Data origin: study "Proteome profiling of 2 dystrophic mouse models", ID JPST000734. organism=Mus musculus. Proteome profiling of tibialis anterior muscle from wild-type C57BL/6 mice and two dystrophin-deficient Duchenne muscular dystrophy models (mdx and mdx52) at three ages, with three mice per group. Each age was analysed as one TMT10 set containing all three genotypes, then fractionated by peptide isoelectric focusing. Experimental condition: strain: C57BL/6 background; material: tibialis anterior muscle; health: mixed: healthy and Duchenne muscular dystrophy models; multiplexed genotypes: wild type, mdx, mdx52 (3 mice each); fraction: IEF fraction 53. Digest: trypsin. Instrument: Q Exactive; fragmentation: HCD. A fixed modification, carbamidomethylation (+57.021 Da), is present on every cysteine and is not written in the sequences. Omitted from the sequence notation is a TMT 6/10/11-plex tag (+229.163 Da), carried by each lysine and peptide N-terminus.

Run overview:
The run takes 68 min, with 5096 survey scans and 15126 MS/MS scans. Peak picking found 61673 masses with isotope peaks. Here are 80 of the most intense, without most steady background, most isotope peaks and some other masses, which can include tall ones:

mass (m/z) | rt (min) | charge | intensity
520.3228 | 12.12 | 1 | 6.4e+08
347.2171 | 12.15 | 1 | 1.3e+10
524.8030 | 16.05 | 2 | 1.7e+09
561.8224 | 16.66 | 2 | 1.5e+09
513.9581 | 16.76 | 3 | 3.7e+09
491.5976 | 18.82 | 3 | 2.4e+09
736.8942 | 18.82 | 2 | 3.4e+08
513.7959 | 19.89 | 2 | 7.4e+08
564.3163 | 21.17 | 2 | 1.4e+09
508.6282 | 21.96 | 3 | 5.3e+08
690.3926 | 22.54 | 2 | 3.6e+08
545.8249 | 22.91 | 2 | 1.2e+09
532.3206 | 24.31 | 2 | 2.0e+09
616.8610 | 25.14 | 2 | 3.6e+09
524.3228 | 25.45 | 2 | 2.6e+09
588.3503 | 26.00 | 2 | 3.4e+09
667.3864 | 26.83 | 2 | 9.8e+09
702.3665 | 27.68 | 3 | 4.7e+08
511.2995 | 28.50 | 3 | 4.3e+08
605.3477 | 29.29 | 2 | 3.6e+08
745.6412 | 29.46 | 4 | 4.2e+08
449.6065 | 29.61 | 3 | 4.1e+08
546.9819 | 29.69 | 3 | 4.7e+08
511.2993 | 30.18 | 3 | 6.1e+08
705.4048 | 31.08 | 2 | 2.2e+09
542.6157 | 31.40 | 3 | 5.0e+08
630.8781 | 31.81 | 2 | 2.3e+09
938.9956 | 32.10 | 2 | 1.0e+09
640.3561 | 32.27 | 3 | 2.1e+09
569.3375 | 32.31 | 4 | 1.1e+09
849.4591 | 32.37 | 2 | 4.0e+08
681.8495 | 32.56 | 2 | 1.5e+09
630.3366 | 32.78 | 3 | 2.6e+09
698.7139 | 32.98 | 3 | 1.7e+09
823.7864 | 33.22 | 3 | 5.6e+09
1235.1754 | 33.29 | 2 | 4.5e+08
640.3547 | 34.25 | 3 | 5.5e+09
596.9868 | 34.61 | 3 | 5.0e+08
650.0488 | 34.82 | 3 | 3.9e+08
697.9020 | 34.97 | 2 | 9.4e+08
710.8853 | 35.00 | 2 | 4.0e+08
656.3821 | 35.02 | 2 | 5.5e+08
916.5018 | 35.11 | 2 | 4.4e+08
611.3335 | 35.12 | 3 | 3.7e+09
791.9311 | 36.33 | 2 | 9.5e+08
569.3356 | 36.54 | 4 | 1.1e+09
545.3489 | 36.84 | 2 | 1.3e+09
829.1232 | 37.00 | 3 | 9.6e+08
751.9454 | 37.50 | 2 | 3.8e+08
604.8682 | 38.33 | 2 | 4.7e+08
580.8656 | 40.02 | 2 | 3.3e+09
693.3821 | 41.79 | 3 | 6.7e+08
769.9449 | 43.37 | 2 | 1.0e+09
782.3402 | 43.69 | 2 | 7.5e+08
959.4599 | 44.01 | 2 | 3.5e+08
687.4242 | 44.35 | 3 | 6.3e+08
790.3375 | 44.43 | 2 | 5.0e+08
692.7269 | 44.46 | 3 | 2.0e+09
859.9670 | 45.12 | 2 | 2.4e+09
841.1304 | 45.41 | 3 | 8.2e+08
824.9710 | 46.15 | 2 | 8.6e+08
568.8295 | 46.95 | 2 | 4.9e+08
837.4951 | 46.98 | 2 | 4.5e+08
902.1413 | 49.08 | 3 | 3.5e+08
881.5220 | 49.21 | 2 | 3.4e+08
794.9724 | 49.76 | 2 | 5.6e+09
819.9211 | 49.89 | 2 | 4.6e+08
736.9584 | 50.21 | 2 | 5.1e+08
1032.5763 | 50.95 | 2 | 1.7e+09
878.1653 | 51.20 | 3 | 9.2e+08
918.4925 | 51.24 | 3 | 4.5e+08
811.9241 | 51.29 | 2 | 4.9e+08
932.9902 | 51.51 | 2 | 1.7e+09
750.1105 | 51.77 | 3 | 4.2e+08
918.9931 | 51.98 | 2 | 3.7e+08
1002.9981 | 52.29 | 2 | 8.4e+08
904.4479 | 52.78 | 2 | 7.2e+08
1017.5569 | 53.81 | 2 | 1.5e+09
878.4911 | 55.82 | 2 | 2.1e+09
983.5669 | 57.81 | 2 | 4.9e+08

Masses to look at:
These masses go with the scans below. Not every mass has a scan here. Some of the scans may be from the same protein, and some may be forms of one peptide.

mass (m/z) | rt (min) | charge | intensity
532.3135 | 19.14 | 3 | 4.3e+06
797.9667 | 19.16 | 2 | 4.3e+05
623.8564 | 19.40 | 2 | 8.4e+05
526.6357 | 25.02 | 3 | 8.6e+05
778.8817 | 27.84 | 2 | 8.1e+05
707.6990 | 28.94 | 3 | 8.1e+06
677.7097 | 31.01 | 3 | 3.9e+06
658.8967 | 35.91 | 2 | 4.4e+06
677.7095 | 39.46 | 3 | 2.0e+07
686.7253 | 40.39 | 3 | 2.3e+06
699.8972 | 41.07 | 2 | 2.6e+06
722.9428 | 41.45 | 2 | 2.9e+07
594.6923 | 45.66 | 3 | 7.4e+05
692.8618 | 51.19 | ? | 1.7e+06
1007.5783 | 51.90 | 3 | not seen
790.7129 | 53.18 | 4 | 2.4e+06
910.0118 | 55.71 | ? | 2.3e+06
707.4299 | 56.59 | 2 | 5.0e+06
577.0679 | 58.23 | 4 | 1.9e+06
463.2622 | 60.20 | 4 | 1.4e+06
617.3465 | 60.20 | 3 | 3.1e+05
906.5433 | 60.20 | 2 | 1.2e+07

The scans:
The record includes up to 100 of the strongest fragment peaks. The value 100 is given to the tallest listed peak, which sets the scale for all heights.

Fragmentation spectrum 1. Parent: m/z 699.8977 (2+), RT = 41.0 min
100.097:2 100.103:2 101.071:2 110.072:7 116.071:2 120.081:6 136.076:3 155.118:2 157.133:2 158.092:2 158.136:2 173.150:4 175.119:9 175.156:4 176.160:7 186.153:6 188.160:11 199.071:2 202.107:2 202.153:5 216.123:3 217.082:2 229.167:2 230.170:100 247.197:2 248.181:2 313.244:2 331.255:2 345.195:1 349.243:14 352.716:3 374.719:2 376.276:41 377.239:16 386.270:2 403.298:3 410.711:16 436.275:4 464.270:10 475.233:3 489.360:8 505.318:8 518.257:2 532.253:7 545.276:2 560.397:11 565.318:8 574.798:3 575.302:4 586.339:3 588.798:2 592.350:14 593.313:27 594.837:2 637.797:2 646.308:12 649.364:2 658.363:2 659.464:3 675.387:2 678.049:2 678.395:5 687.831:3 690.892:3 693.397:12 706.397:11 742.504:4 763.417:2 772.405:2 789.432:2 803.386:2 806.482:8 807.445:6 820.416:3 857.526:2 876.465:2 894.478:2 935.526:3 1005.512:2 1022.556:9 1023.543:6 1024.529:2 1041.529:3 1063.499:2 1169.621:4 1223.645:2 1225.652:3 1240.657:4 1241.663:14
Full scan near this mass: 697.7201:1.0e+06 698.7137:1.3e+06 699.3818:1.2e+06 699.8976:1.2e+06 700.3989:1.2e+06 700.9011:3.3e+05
Proposed peptides:
1. FSELTSEK | confident
From: T-complex protein 1 subunit epsilon (Cct5, P80316)
Fragment ions: 120.081 (imm F) | 230.170 (intact tag) | 349.243 (a1) | 376.276 (y1) | 377.239 (b1) | 436.275 (a2) | 464.270 (b2) | 505.318 (y2) | 565.318 (a3) | 575.302 (b3-H2O) | 592.350 (y3) | 593.313 (b3) | 675.387 (y4-H2O) | 690.892 (prec-H2O^2) | 693.397 (y4) | 706.397 (b4) | 789.432 (b5-H2O) | 806.482 (y5) | 807.445 (b5) | 876.465 (b6-H2O) | 894.478 (b6) | 935.526 (y6) | 1005.512 (b7-H2O) | 1022.556 (y7)

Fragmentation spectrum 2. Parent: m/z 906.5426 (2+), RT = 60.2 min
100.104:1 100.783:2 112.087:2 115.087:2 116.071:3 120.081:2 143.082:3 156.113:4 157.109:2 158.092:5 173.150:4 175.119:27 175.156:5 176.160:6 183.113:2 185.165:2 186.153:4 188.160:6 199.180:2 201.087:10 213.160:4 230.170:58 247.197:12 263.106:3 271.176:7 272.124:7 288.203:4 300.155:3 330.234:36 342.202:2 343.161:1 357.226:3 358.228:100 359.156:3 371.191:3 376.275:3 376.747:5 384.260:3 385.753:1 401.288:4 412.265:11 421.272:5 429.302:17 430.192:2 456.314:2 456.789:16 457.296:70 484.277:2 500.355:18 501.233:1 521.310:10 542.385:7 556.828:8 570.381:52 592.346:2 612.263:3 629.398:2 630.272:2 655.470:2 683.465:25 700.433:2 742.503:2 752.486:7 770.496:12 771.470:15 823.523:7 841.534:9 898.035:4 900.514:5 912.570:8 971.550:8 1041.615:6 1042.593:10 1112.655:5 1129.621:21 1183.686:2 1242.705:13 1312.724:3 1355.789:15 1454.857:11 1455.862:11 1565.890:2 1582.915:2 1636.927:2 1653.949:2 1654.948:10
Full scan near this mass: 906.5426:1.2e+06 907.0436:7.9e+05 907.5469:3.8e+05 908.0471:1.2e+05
Proposed peptides:
1. QVLLSAAEAAEVILR | confident
From: T-complex protein 1 subunit beta (Cct2, P80314)
Fragment ions: 112.087 (imm R-NH3) | 115.087 (internal-AA-CO) | 143.082 (internal-AA) | 157.109 (y1-H2O) | 158.092 (y1-NH3) | 175.119 (y1) | 185.165 (internal-VL-CO) | 201.087 (internal-AE) | 213.160 (internal-VL) | 230.170 (intact tag) | 271.176 (y2-NH3) | 272.124 (internal-AAE) | 288.203 (y2) | 300.155 (internal-AEV) | 330.234 (a1) | 342.202 (internal-EVI) | 343.161 (internal-AAEA) | 358.228 (b1) | 359.156 (internal-SAAE) | 371.191 (internal-AAEV) | 384.260 (y3-NH3) | 401.288 (y3) | 429.302 (a2) | 457.296 (b2) | 500.355 (y4) | 542.385 (a3) | 570.381 (b3) | 629.398 (y5) | 655.470 (a4) | 683.465 (b4) | 700.433 (y6) | 742.503 (a5) | 752.486 (b5-H2O) | 770.496 (b5) | 771.470 (y7) | 823.523 (b6-H2O) | 841.534 (b6) | 898.035 (prec-NH3^2) | 900.514 (y8) | 912.570 (b7) | 971.550 (y9) | 1041.615 (b8) | 1042.593 (y10) | 1112.655 (b9) | 1129.621 (y11) | 1183.686 (b10) | 1242.705 (y12) | 1312.724 (b11) | 1355.789 (y13) | 1454.857 (y14) | 1455.862 (y14 iso1)

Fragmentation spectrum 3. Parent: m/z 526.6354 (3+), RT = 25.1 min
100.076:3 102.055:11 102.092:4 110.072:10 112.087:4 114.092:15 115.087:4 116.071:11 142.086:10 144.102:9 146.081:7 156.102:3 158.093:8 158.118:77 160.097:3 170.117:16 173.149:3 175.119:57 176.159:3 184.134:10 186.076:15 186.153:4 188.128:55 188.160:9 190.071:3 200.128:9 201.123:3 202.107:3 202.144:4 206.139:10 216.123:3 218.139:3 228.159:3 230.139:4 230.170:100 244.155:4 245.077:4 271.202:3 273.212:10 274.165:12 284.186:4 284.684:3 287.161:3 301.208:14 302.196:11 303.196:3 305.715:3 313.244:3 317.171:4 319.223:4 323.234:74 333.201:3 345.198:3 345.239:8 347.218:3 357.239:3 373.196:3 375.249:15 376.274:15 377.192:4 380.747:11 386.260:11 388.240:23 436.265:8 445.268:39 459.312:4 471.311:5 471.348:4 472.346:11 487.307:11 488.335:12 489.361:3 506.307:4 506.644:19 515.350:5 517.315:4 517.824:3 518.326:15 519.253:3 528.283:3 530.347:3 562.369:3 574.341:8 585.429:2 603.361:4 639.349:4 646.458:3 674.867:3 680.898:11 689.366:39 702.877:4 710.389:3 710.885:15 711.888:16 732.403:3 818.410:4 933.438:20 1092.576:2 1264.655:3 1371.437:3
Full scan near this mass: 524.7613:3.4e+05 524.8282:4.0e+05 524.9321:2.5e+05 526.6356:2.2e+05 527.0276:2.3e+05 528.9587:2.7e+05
Proposed peptides:
1. ASVSDEDLKR | confident
From: MICOS complex subunit Mic19 (Chchd3, Q9CRB9)
Fragment ions: 102.055 (imm E) | 112.087 (imm R-NH3) | 158.093 (y1-NH3) | 175.119 (y1) | 230.170 (intact tag) | 273.212 (a1) | 301.208 (b1) | 323.234 (y3^2) | 380.747 (y4^2) | 388.240 (b2) | 436.265 (y5-H2O^2) | 445.268 (y5^2) | 459.312 (a3) | 487.307 (b3) | 515.350 (y2-NH3) | 574.341 (b4) | 639.349 (y9^2) | 689.366 (b5) | 818.410 (b6) | 933.438 (b7)

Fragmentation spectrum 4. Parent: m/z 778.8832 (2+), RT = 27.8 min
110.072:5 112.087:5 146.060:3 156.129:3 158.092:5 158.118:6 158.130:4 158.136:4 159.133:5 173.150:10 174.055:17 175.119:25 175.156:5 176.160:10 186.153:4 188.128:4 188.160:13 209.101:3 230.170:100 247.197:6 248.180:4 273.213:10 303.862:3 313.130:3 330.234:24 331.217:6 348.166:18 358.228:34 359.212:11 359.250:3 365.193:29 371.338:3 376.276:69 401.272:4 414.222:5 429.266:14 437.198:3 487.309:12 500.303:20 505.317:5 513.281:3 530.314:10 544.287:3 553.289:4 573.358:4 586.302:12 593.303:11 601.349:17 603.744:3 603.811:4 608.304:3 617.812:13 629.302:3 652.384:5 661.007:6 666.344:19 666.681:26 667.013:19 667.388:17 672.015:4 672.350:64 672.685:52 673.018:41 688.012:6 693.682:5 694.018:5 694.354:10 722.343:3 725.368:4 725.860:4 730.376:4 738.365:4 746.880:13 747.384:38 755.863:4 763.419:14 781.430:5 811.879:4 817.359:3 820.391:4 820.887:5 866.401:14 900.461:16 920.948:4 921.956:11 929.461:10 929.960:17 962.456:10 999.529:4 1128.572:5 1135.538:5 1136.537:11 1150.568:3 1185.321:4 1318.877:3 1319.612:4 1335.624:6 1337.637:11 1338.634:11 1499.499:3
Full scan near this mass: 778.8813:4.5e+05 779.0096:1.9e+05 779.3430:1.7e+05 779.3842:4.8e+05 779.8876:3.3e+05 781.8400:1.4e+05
Proposed peptides:
1. QAATM[Oxidation]SEVEW[Trp->Kynurenin]R | fairly confident
From: Signal recognition particle subunit SRP68 (Srp68, Q8BMA6)
Fragment ions: 112.087 (imm R-NH3) | 158.092 (y1-NH3) | 175.119 (y1) | 230.170 (intact tag) | 330.234 (a1) | 348.166 (y2-NH3) | 358.228 (b1) | 365.193 (y2) | 401.272 (a2) | 429.266 (b2) | 500.303 (b3) | 573.358 (a4) | 593.303 (y4) | 601.349 (b4) | 722.343 (y5) | 730.376 (b5-H2O) | 746.880 (prec-CH4SO^2) | 900.461 (b7-CH4SO) | 999.529 (b8-CH4SO) | 1128.572 (b9-CH4SO) | 1135.538 (y10-CH4SO)

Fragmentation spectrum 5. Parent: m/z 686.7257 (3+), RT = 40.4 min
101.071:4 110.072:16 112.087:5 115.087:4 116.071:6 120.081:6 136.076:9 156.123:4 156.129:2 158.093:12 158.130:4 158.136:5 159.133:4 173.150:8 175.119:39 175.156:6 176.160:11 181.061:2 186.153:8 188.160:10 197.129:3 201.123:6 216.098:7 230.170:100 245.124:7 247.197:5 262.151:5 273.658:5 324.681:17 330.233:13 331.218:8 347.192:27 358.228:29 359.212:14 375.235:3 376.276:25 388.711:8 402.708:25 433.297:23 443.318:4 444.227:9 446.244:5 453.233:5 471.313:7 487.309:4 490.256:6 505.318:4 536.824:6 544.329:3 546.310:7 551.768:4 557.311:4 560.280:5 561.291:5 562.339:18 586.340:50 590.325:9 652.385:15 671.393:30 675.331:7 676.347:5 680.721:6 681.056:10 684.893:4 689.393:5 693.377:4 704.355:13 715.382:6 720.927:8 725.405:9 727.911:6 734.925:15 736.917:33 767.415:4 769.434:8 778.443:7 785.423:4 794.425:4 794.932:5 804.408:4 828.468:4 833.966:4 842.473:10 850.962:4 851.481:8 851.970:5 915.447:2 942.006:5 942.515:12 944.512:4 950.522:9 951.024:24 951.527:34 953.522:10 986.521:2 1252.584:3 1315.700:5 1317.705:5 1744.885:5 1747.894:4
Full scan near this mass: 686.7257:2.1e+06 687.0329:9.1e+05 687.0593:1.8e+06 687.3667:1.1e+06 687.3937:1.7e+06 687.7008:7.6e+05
Proposed peptides:
1. QLDEKD[Dehydrated]SLVSQLSR | leaning
2. QLDEKDS[Dehydrated]LVSQLSR | doubtful
Same sequence; the site is what is uncertain.
From: Myosin-1 (Myh1, Q5SX40)
Fragment ions for the leading candidate: 101.071 (imm Q) | 112.087 (imm R-NH3) | 158.093 (y1-NH3) | 175.119 (y1) | 230.170 (intact tag) | 245.124 (y2-NH3) | 262.151 (y2) | 330.233 (a1) | 358.228 (b1) | 375.235 (y3) | 443.318 (a2) | 471.313 (b2) | 536.824 (b5^2) | 586.340 (b3) | 590.325 (y5) | 680.721 (prec-H2O^3) | 681.056 (prec-H2O^3 iso1) | 689.393 (y6) | 715.382 (b4) | 727.911 (y11-H2O^2) | 734.925 (b9^2) | 736.917 (y11^2) | 769.434 (b10-H2O^2) | 778.443 (b10^2) | 785.423 (y12-H2O^2) | 794.425 (y12^2) | 794.932 (y12^2 iso1) | 842.473 (b11^2) | 986.521 (y9)

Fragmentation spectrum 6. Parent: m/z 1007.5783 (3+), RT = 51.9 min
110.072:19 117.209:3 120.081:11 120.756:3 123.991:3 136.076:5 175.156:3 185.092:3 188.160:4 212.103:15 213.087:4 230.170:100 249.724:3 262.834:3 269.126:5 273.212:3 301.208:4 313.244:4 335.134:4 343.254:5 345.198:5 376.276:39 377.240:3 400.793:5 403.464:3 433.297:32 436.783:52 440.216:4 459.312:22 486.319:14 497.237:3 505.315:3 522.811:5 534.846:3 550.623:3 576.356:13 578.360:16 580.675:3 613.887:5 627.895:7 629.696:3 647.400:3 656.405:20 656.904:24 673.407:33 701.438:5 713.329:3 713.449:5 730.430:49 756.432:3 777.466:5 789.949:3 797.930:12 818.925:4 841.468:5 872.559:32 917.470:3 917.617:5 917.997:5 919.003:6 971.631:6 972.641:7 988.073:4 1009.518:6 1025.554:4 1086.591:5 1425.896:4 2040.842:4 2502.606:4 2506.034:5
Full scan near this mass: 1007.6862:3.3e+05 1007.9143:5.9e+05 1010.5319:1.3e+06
Proposed peptides:
1. IKGDVPSVGLEGPNIDLQGPE[Methyl]GK | fairly confident
From: AHNAK nucleoprotein (Ahnak, E9Q616)
Fragment ions: 185.092 (internal-PS) | 212.103 (internal-PN) | 230.170 (intact tag) | 269.126 (internal-GPN) | 343.254 (b1) | 376.276 (y1) | 433.297 (y2) | 436.783 (b4^2) | 440.216 (internal-PNID) | 486.319 (b5^2) | 534.846 (b6^2) | 576.356 (y3) | 578.360 (b7^2) | 627.895 (b8^2) | 647.400 (b9-H2O^2) | 656.405 (b9^2) | 656.904 (b9^2 iso1) | 673.407 (y4) | 730.430 (y5) | 777.466 (b11^2) | 841.468 (y6-NH3) | 872.559 (b4) | 971.631 (b5) | 972.641 (b5 iso1) | 1025.554 (y18^2) | 1086.591 (y8)

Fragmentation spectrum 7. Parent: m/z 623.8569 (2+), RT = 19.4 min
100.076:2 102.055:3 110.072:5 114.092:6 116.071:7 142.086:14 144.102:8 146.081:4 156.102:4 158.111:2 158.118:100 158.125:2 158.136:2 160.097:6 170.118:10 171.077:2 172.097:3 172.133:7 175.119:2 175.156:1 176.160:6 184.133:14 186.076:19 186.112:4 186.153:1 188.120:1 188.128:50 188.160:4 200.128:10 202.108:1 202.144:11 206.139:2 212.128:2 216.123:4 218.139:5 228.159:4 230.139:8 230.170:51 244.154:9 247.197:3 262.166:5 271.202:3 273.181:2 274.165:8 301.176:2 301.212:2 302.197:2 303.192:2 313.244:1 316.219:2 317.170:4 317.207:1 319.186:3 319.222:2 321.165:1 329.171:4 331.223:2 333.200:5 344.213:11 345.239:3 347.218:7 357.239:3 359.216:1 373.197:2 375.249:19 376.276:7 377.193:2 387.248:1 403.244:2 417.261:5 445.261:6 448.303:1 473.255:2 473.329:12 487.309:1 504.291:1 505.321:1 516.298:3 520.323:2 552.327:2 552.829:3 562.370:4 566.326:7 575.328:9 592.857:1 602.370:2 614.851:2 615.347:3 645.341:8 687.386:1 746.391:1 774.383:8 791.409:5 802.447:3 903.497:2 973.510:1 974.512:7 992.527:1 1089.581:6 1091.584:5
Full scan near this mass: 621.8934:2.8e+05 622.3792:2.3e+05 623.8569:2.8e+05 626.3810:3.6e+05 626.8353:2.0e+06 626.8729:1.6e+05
Proposed peptides:
1. NTAEEKP | fairly confident
From: Peroxidasin homolog (Pxdn, Q3UQ28)
Fragment ions: 102.055 (imm E) | 116.071 (y1) | 230.170 (intact tag) | 316.219 (a1) | 344.213 (b1) | 417.261 (a2) | 445.261 (b2) | 473.329 (y2) | 516.298 (b3) | 566.326 (b6^2) | 602.370 (y3) | 614.851 (prec-H2O^2) | 615.347 (prec-NH3^2) | 645.341 (b4) | 746.391 (a5) | 774.383 (b5) | 802.447 (y5) | 903.497 (y6)

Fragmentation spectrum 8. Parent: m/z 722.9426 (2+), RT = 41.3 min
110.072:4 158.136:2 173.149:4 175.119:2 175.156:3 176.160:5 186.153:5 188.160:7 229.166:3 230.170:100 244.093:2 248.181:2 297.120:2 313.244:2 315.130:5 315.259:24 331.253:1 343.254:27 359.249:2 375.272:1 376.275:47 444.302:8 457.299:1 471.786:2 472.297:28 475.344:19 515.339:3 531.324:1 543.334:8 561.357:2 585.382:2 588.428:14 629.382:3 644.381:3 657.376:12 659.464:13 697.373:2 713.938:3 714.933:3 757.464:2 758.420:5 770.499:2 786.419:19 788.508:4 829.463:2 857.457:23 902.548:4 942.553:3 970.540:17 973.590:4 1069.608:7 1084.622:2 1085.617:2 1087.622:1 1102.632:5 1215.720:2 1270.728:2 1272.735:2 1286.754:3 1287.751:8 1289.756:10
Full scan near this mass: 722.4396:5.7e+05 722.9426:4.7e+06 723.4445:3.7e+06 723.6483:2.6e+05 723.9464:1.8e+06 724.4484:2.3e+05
Proposed peptides:
1. IEANEALVK | confident
From: ATP synthase F(1) complex subunit delta, mitochondrial (Atp5f1d, Q9D3D9)
Fragment ions: 230.170 (intact tag) | 244.093 (internal-NE) | 297.120 (internal-EAN-H2O) | 315.130 (internal-EAN) | 315.259 (a1) | 343.254 (b1) | 359.249 (y1-NH3) | 376.275 (y1) | 444.302 (a2) | 472.297 (b2) | 475.344 (y2) | 515.339 (a3) | 543.334 (b3) | 588.428 (y3) | 629.382 (a4) | 657.376 (b4) | 659.464 (y4) | 713.938 (prec-H2O^2) | 758.420 (a5) | 770.499 (y5-H2O) | 786.419 (b5) | 788.508 (y5) | 829.463 (a6) | 857.457 (b6) | 902.548 (y6) | 970.540 (b7) | 973.590 (y7) | 1069.608 (b8) | 1084.622 (y8-H2O) | 1085.617 (y8-H2O iso1) | 1102.632 (y8)

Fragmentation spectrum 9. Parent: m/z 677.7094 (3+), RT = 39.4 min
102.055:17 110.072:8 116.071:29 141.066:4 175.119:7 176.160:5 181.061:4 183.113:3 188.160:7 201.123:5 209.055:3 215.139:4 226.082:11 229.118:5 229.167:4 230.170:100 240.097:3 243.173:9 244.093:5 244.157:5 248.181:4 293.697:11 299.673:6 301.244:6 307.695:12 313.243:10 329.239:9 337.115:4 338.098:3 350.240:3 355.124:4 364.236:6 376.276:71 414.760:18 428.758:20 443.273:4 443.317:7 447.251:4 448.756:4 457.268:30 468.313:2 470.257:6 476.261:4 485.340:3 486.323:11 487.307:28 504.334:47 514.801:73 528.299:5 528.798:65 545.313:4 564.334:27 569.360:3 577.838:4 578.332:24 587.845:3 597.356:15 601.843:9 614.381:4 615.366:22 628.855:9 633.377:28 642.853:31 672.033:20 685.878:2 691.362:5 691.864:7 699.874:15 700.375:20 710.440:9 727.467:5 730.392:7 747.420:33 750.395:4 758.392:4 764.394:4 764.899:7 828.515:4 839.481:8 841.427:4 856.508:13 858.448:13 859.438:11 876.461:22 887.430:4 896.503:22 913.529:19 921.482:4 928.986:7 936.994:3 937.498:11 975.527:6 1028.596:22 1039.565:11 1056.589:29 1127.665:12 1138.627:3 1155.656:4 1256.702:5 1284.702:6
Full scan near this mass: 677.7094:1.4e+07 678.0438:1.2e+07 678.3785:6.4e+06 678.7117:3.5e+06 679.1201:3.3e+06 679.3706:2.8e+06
Proposed peptides:
1. VRELEGE[Methyl]VENEQK | fairly confident
From: Myosin-1 (Myh1, Q5SX40) (or a close relative)
Fragment ions: 102.055 (imm E) | 201.123 (internal-VE-CO) | 226.082 (internal-EN-H2O) | 229.118 (internal-VE) | 230.170 (intact tag) | 243.173 (b2^2) | 244.093 (internal-EN) | 244.157 (y2-NH3^2) | 301.244 (a1) | 307.695 (b3^2) | 329.239 (b1) | 364.236 (b4^2) | 376.276 (y1) | 428.758 (b5^2) | 448.756 (b6-NH3^2) | 457.268 (b6^2) | 468.313 (b2-NH3) | 485.340 (b2) | 486.323 (y2-H2O) | 487.307 (y2-NH3) | 504.334 (y2) | 528.798 (b7^2) | 578.332 (b8^2) | 597.356 (b3-NH3) | 614.381 (b3) | 615.366 (y3-H2O) | 633.377 (y3) | 642.853 (b9^2) | 672.033 (prec-NH3^3) | 691.362 (b10-NH3^2) | 691.864 (b10-NH3^2 iso1) | 699.874 (b10^2) | 700.375 (b10^2 iso1) | 710.440 (b4-NH3) | 727.467 (b4) | 730.392 (y4-NH3) | 747.420 (y4) | 764.394 (b11^2) | 764.899 (b11^2 iso1) | 828.515 (a5) | 839.481 (b5-NH3) | 856.508 (b5) | 858.448 (y5-H2O) | 859.438 (y5-NH3) | 876.461 (y5) | 896.503 (b6-NH3) | 913.529 (b6) | 975.527 (y6) | 1028.596 (a7) | 1039.565 (b7-NH3) | 1056.589 (b7) | 1127.665 (a8) | 1138.627 (b8-NH3) | 1155.656 (b8) | 1256.702 (a9) | 1284.702 (b9)

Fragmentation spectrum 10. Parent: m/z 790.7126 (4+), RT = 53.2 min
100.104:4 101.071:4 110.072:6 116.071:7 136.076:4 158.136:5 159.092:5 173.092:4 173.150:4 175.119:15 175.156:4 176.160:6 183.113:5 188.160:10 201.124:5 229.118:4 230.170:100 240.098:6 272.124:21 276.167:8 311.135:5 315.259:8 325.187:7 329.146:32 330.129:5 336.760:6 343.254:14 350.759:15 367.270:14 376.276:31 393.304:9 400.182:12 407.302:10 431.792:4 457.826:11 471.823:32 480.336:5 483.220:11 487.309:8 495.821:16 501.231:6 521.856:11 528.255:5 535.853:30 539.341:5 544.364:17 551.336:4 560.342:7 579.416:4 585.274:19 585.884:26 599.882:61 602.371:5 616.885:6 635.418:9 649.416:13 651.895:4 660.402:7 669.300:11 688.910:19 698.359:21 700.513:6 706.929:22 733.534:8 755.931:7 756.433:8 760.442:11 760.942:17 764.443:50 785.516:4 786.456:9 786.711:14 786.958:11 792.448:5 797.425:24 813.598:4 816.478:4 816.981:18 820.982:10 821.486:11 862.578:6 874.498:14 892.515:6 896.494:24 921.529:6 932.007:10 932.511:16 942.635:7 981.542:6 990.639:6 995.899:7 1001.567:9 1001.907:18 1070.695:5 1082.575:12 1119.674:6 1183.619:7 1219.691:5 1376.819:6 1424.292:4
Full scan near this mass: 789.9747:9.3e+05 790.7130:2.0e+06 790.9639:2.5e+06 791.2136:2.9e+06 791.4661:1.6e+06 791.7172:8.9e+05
Proposed peptides:
1. IKLEQQVDDLE[Methyl]GSLEQEKK | fairly confident
From: Myosin-1 (Myh1, Q5SX40) (or a close relative)
Fragment ions: 101.071 (imm Q) | 183.113 (internal-SL-H2O) | 201.124 (internal-SL) | 229.118 (internal-DL) | 230.170 (intact tag) | 315.259 (a1) | 330.129 (internal-VDD) | 343.254 (b1) | 350.759 (b2^2) | 367.270 (y2^2) | 376.276 (y1) | 407.302 (b3^2) | 431.792 (y3^2) | 471.823 (b4^2) | 487.309 (y4-NH3^2) | 495.821 (y4^2) | 535.853 (b5^2) | 551.336 (y5-H2O^2) | 560.342 (y5^2) | 599.882 (b6^2) | 616.885 (y6^2) | 649.416 (b7^2) | 660.402 (y7^2) | 688.910 (y8^2) | 700.513 (b2) | 706.929 (b8^2) | 733.534 (y2) | 755.931 (b9-NH3^2) | 756.433 (b9-NH3^2 iso1) | 760.442 (y9^2) | 760.942 (y9^2 iso1) | 764.443 (b9^2) | 786.456 (prec-NH3^4) | 786.711 (prec-NH3^4 iso1) | 786.958 (prec-NH3^4 iso2) | 813.598 (b3) | 816.981 (y10^2) | 820.982 (b10^2) | 821.486 (b10^2 iso1) | 862.578 (y3) | 874.498 (y11^2) | 892.515 (b11^2) | 932.007 (y12^2) | 932.511 (y12^2 iso1) | 942.635 (b4) | 981.542 (y13^2) | 990.639 (y4) | 1070.695 (b5) | 1119.674 (y5) | 1376.819 (y8)

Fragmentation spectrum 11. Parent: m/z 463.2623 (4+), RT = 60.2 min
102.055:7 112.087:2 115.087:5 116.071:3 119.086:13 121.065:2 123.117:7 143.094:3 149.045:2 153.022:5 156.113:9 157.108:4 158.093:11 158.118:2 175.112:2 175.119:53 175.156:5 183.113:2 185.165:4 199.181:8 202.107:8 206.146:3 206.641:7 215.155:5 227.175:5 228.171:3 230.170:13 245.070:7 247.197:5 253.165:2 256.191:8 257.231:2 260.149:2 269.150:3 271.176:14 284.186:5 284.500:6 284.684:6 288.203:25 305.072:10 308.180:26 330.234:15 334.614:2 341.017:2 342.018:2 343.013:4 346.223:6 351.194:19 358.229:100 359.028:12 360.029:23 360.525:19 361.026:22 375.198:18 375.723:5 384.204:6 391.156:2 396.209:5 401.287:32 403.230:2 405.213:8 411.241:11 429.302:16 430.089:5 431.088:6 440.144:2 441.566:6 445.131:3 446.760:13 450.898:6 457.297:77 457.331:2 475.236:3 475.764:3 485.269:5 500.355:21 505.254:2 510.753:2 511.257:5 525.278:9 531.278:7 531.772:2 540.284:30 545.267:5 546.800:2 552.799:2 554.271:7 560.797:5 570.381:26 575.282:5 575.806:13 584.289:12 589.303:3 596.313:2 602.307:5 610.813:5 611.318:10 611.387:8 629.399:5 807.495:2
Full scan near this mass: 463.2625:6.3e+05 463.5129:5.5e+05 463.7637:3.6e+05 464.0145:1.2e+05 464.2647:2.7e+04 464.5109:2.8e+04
Compared with scan 2, the neutral mass is about 37.95 Da heavier. Recurring here: scan 2's b1, b2, b3, y1, y2, y3, y4 and y5.
Proposed peptides:
1. QVLLSAAEAAEVILR and a calcium ion in place of two protons (+37.947 Da), position not fixed by the fragments | fairly confident
From: T-complex protein 1 subunit beta (Cct2, P80314)
Fragment ions: 102.055 (imm E) | 112.087 (imm R-NH3) | 157.108 (y1-H2O) | 158.093 (y1-NH3) | 175.119 (y1) | 199.181 (internal-LL-CO) | 227.175 (internal-LL) | 230.170 (intact tag) | 271.176 (y2-NH3) | 288.203 (y2) | 330.234 (a1) | 358.229 (b1) | 401.287 (y3) | 429.302 (a2) | 457.297 (b2) | 500.355 (y4) | 505.254 (y9^2) | 531.772 (y10-H2O^2) | 570.381 (b3) | 575.282 (y11-H2O^2) | 584.289 (y11^2) | 611.387 (y5-H2O) | 629.399 (y5)

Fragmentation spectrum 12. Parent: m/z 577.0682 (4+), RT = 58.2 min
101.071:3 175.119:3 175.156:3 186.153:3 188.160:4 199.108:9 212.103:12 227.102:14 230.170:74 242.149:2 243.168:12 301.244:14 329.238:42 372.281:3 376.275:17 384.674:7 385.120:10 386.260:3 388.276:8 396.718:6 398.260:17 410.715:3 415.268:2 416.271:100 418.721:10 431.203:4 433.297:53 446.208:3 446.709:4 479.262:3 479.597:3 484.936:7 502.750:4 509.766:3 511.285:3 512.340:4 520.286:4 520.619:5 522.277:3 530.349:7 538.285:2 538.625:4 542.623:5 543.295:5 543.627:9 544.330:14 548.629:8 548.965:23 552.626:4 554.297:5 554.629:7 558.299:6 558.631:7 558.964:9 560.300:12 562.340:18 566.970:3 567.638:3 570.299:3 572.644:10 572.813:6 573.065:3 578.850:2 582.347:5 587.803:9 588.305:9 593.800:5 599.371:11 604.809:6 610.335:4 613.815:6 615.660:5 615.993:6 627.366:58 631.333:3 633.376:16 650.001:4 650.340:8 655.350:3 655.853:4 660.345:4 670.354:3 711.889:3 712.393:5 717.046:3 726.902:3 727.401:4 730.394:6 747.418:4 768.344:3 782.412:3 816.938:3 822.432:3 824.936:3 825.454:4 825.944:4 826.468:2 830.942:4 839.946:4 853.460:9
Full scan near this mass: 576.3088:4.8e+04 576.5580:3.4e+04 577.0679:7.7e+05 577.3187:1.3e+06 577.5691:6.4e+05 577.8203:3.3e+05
Proposed peptides: not identified

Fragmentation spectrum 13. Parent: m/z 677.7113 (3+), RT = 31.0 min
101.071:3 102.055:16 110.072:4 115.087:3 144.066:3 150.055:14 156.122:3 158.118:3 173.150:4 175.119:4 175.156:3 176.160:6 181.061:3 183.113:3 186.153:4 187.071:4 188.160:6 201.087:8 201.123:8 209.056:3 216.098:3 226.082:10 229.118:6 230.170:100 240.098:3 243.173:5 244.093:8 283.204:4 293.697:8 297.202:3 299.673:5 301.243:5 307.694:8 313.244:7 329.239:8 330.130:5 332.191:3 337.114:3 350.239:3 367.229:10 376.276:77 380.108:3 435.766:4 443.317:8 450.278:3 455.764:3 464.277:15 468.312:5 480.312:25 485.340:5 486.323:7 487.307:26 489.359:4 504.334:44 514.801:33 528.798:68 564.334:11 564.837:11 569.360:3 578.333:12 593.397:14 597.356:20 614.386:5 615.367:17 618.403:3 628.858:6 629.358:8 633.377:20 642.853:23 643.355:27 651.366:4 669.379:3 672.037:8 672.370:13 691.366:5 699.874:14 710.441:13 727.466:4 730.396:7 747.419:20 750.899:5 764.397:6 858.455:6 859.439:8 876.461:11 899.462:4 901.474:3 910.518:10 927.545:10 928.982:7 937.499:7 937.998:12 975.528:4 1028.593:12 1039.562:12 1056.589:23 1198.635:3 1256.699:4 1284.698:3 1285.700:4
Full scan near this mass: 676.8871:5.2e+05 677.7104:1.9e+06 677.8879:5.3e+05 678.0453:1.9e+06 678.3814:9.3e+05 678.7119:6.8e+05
Same precursor as scan 9, but 8 min earlier. A modification may sit on another residue here, which would move the fragments between the two sites. Shared peaks include scan 9's b10^2, b11^2, y1, y2, y3, y4, y5 and y6.
Proposed peptides:
1. VRELE[Methyl]GEVENEQK | fairly confident
From: Myosin-1 (Myh1, Q5SX40) (or a close relative)
Fragment ions: 101.071 (imm Q) | 102.055 (imm E) | 187.071 (internal-GE) | 201.087 (internal-E[Methyl]G) | 201.123 (internal-EV-CO) | 216.098 (internal-EN-CO) | 226.082 (internal-EN-H2O) | 229.118 (internal-EV) | 230.170 (intact tag) | 243.173 (b2^2) | 244.093 (internal-EN) | 301.243 (a1) | 307.694 (b3^2) | 329.239 (b1) | 330.130 (internal-E[Methyl]GE) | 376.276 (y1) | 435.766 (b5^2) | 455.764 (b6-NH3^2) | 464.277 (b6^2) | 468.312 (b2-NH3) | 485.340 (b2) | 486.323 (y2-H2O) | 487.307 (y2-NH3) | 504.334 (y2) | 528.798 (b7^2) | 578.333 (b8^2) | 597.356 (b3-NH3) | 614.386 (b3) | 615.367 (y3-H2O) | 633.377 (y3) | 642.853 (b9^2) | 643.355 (b9^2 iso1) | 672.037 (prec-NH3^3) | 672.370 (prec-NH3^3 iso1) | 691.366 (b10-NH3^2) | 699.874 (b10^2) | 710.441 (b4-NH3) | 727.466 (b4) | 730.396 (y4-NH3) | 747.419 (y4) | 764.397 (b11^2) | 858.455 (y5-H2O) | 859.439 (y5-NH3) | 876.461 (y5) | 910.518 (b6-NH3) | 927.545 (b6) | 975.528 (y6) | 1028.593 (a7) | 1039.562 (b7-NH3) | 1056.589 (b7) | 1256.699 (a9) | 1284.698 (b9) | 1285.700 (b9 iso1)

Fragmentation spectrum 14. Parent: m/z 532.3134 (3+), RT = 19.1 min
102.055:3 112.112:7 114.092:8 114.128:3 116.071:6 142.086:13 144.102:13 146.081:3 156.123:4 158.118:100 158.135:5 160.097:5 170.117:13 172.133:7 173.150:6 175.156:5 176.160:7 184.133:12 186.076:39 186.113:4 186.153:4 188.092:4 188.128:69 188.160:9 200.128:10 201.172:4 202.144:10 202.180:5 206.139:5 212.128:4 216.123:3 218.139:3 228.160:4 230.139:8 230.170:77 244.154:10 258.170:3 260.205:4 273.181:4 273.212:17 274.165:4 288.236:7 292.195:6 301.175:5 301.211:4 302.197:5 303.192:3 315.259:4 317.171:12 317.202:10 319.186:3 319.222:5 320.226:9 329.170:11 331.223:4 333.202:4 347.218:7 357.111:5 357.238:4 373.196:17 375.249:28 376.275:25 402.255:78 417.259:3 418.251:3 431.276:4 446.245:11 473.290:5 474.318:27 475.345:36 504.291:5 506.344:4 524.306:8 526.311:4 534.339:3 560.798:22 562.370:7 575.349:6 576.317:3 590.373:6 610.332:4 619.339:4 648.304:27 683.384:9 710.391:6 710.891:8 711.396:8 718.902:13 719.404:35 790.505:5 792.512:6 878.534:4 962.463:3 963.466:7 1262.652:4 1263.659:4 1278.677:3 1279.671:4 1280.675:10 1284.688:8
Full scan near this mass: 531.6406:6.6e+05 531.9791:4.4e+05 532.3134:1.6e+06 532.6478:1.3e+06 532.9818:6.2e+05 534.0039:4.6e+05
Proposed peptides:
1. SESDKDVK | confident
From: Serine and arginine-rich splicing factor 11 (Srsf11, E9Q6E5)
Fragment ions: 102.055 (imm E) | 230.170 (intact tag) | 317.202 (b1) | 376.275 (y1) | 418.251 (a2) | 446.245 (b2) | 474.318 (y4^2) | 475.345 (y2) | 526.311 (prec-H2O^3) | 560.798 (b6^2) | 575.349 (y6^2) | 590.373 (y3) | 610.332 (b7^2) | 648.304 (b4)

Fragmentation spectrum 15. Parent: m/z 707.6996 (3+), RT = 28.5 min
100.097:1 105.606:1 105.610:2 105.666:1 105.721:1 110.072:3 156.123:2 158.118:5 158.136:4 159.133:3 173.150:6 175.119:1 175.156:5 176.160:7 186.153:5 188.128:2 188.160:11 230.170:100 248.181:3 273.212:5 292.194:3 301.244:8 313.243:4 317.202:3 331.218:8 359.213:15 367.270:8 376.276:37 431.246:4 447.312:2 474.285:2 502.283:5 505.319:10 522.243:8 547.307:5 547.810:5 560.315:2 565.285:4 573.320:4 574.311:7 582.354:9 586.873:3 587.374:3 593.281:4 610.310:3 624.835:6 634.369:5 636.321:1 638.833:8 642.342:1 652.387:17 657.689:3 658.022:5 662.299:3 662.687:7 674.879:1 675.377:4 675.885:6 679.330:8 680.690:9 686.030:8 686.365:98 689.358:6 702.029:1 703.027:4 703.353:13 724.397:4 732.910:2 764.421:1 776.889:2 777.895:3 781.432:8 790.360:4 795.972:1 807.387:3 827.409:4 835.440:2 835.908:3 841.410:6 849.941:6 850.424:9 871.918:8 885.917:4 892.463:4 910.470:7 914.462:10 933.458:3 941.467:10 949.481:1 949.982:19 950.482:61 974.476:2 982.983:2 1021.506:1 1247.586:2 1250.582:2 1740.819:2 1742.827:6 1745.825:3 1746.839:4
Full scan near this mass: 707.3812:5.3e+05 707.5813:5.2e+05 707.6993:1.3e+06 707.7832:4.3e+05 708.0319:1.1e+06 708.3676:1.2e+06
Proposed peptides:
1. EM[Dioxidation]ANM[Oxidation]KEEFEK | fairly confident
From: Myosin-1 (Myh1, Q5SX40)
Fragment ions: 230.170 (intact tag) | 331.218 (a1) | 359.213 (b1) | 376.276 (y1) | 505.319 (y2) | 522.243 (b2) | 565.285 (a3) | 593.281 (b3) | 634.369 (y6^2) | 652.387 (y3) | 686.365 (prec-CH4SO^3) | 702.029 (prec-NH3^3) | 781.432 (y4) | 790.360 (b5-CH4SO) | 892.463 (y5-H2O) | 910.470 (y5) | 1745.825 (b10) | 1746.839 (b10 iso1)

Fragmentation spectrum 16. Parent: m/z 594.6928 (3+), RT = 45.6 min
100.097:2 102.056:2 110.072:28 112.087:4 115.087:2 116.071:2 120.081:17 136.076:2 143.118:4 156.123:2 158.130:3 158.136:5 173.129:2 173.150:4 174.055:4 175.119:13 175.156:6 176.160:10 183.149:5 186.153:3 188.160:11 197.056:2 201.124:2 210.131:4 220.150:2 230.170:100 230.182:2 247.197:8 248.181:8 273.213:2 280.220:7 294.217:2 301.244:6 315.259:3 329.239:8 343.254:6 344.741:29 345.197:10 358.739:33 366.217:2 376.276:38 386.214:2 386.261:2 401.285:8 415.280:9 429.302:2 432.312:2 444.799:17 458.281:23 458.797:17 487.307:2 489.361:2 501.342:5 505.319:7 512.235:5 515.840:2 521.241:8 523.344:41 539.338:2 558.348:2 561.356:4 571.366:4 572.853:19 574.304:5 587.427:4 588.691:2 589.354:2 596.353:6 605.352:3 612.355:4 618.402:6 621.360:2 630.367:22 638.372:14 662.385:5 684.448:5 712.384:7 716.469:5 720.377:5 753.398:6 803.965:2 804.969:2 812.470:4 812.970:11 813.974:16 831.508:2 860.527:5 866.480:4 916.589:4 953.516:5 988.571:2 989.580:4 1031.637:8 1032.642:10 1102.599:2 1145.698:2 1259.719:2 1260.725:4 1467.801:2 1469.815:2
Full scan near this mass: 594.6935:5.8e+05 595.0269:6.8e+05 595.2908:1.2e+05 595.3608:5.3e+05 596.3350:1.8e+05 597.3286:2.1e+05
Proposed peptides:
1. KVETIDDFK | fairly confident
2. KEVTIDDFK | doubtful
The peaks leave doubt about the order of one residue pair.
From: Thymidylate synthase (Tyms, P07607)
Fragment ions for the leading candidate: 102.056 (imm E) | 120.081 (imm F) | 230.170 (intact tag) | 294.217 (b1^2) | 376.276 (y1) | 458.797 (b4^2) | 523.344 (y2) | 572.853 (b6^2) | 587.427 (b1) | 588.691 (prec-H2O^3) | 621.360 (b7-H2O^2) | 630.367 (b7^2) | 638.372 (y3) | 753.398 (y4) | 866.480 (y5) | 916.589 (b4) | 1259.719 (b7)

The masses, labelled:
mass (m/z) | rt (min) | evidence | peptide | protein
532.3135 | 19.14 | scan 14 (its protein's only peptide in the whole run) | SESDKDVK | Srsf11 (rests on one peptide)
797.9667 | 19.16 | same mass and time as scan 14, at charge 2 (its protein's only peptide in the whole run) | SESDKDVK | Srsf11 (rests on one peptide)
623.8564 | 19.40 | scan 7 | NTAEEKP | Pxdn
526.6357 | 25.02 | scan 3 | ASVSDEDLKR | Chchd3
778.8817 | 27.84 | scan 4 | QAATM[Oxidation]SEVEW[Trp->Kynurenin]R | Srp68
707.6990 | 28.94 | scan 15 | EM[Dioxidation]ANM[Oxidation]KEEFEK | Myh1
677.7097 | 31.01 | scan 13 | VRELE[Methyl]GEVENEQK | Myh1 (or a close relative)
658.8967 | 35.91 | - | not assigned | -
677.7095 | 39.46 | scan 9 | VRELEGE[Methyl]VENEQK | Myh1 (or a close relative)
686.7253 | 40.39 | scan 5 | QLDEKD[Dehydrated]SLVSQLSR (site uncertain) | Myh1
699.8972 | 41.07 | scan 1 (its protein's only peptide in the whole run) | FSELTSEK | Cct5 (rests on one peptide)
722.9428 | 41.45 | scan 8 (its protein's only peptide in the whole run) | IEANEALVK | Atp5f1d (rests on one peptide)
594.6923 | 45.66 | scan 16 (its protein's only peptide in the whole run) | KVETIDDFK | Tyms (rests on one peptide)
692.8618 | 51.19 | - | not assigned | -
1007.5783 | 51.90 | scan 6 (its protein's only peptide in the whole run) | IKGDVPSVGLEGPNIDLQGPE[Methyl]GK | Ahnak (rests on one peptide)
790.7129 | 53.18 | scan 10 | IKLEQQVDDLE[Methyl]GSLEQEKK | Myh1 (or a close relative)
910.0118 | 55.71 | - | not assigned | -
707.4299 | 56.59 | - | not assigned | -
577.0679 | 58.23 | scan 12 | not assigned | -
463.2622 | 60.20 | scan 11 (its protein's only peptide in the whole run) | QVLLSAAEAAEVILR with a calcium ion in place of two protons (+37.947 Da) (unlocalised) | Cct2 (rests on one peptide)
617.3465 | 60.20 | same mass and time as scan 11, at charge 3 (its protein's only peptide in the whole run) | QVLLSAAEAAEVILR + a calcium ion in place of two protons (+37.947 Da) (site open) | Cct2 (rests on one peptide)
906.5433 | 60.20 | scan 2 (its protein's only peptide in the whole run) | QVLLSAAEAAEVILR | Cct2 (rests on one peptide)

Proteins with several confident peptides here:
- Scans 5, 9, 10, 13 and 15: 4 peptides of Myosin-1 (Myh1, Q5SX40). These scans cover residues 855-865, 1032-1050, 1297-1310 and 1826-1838 of its 1942 residues. 2 of the peptides could also come from a close relative.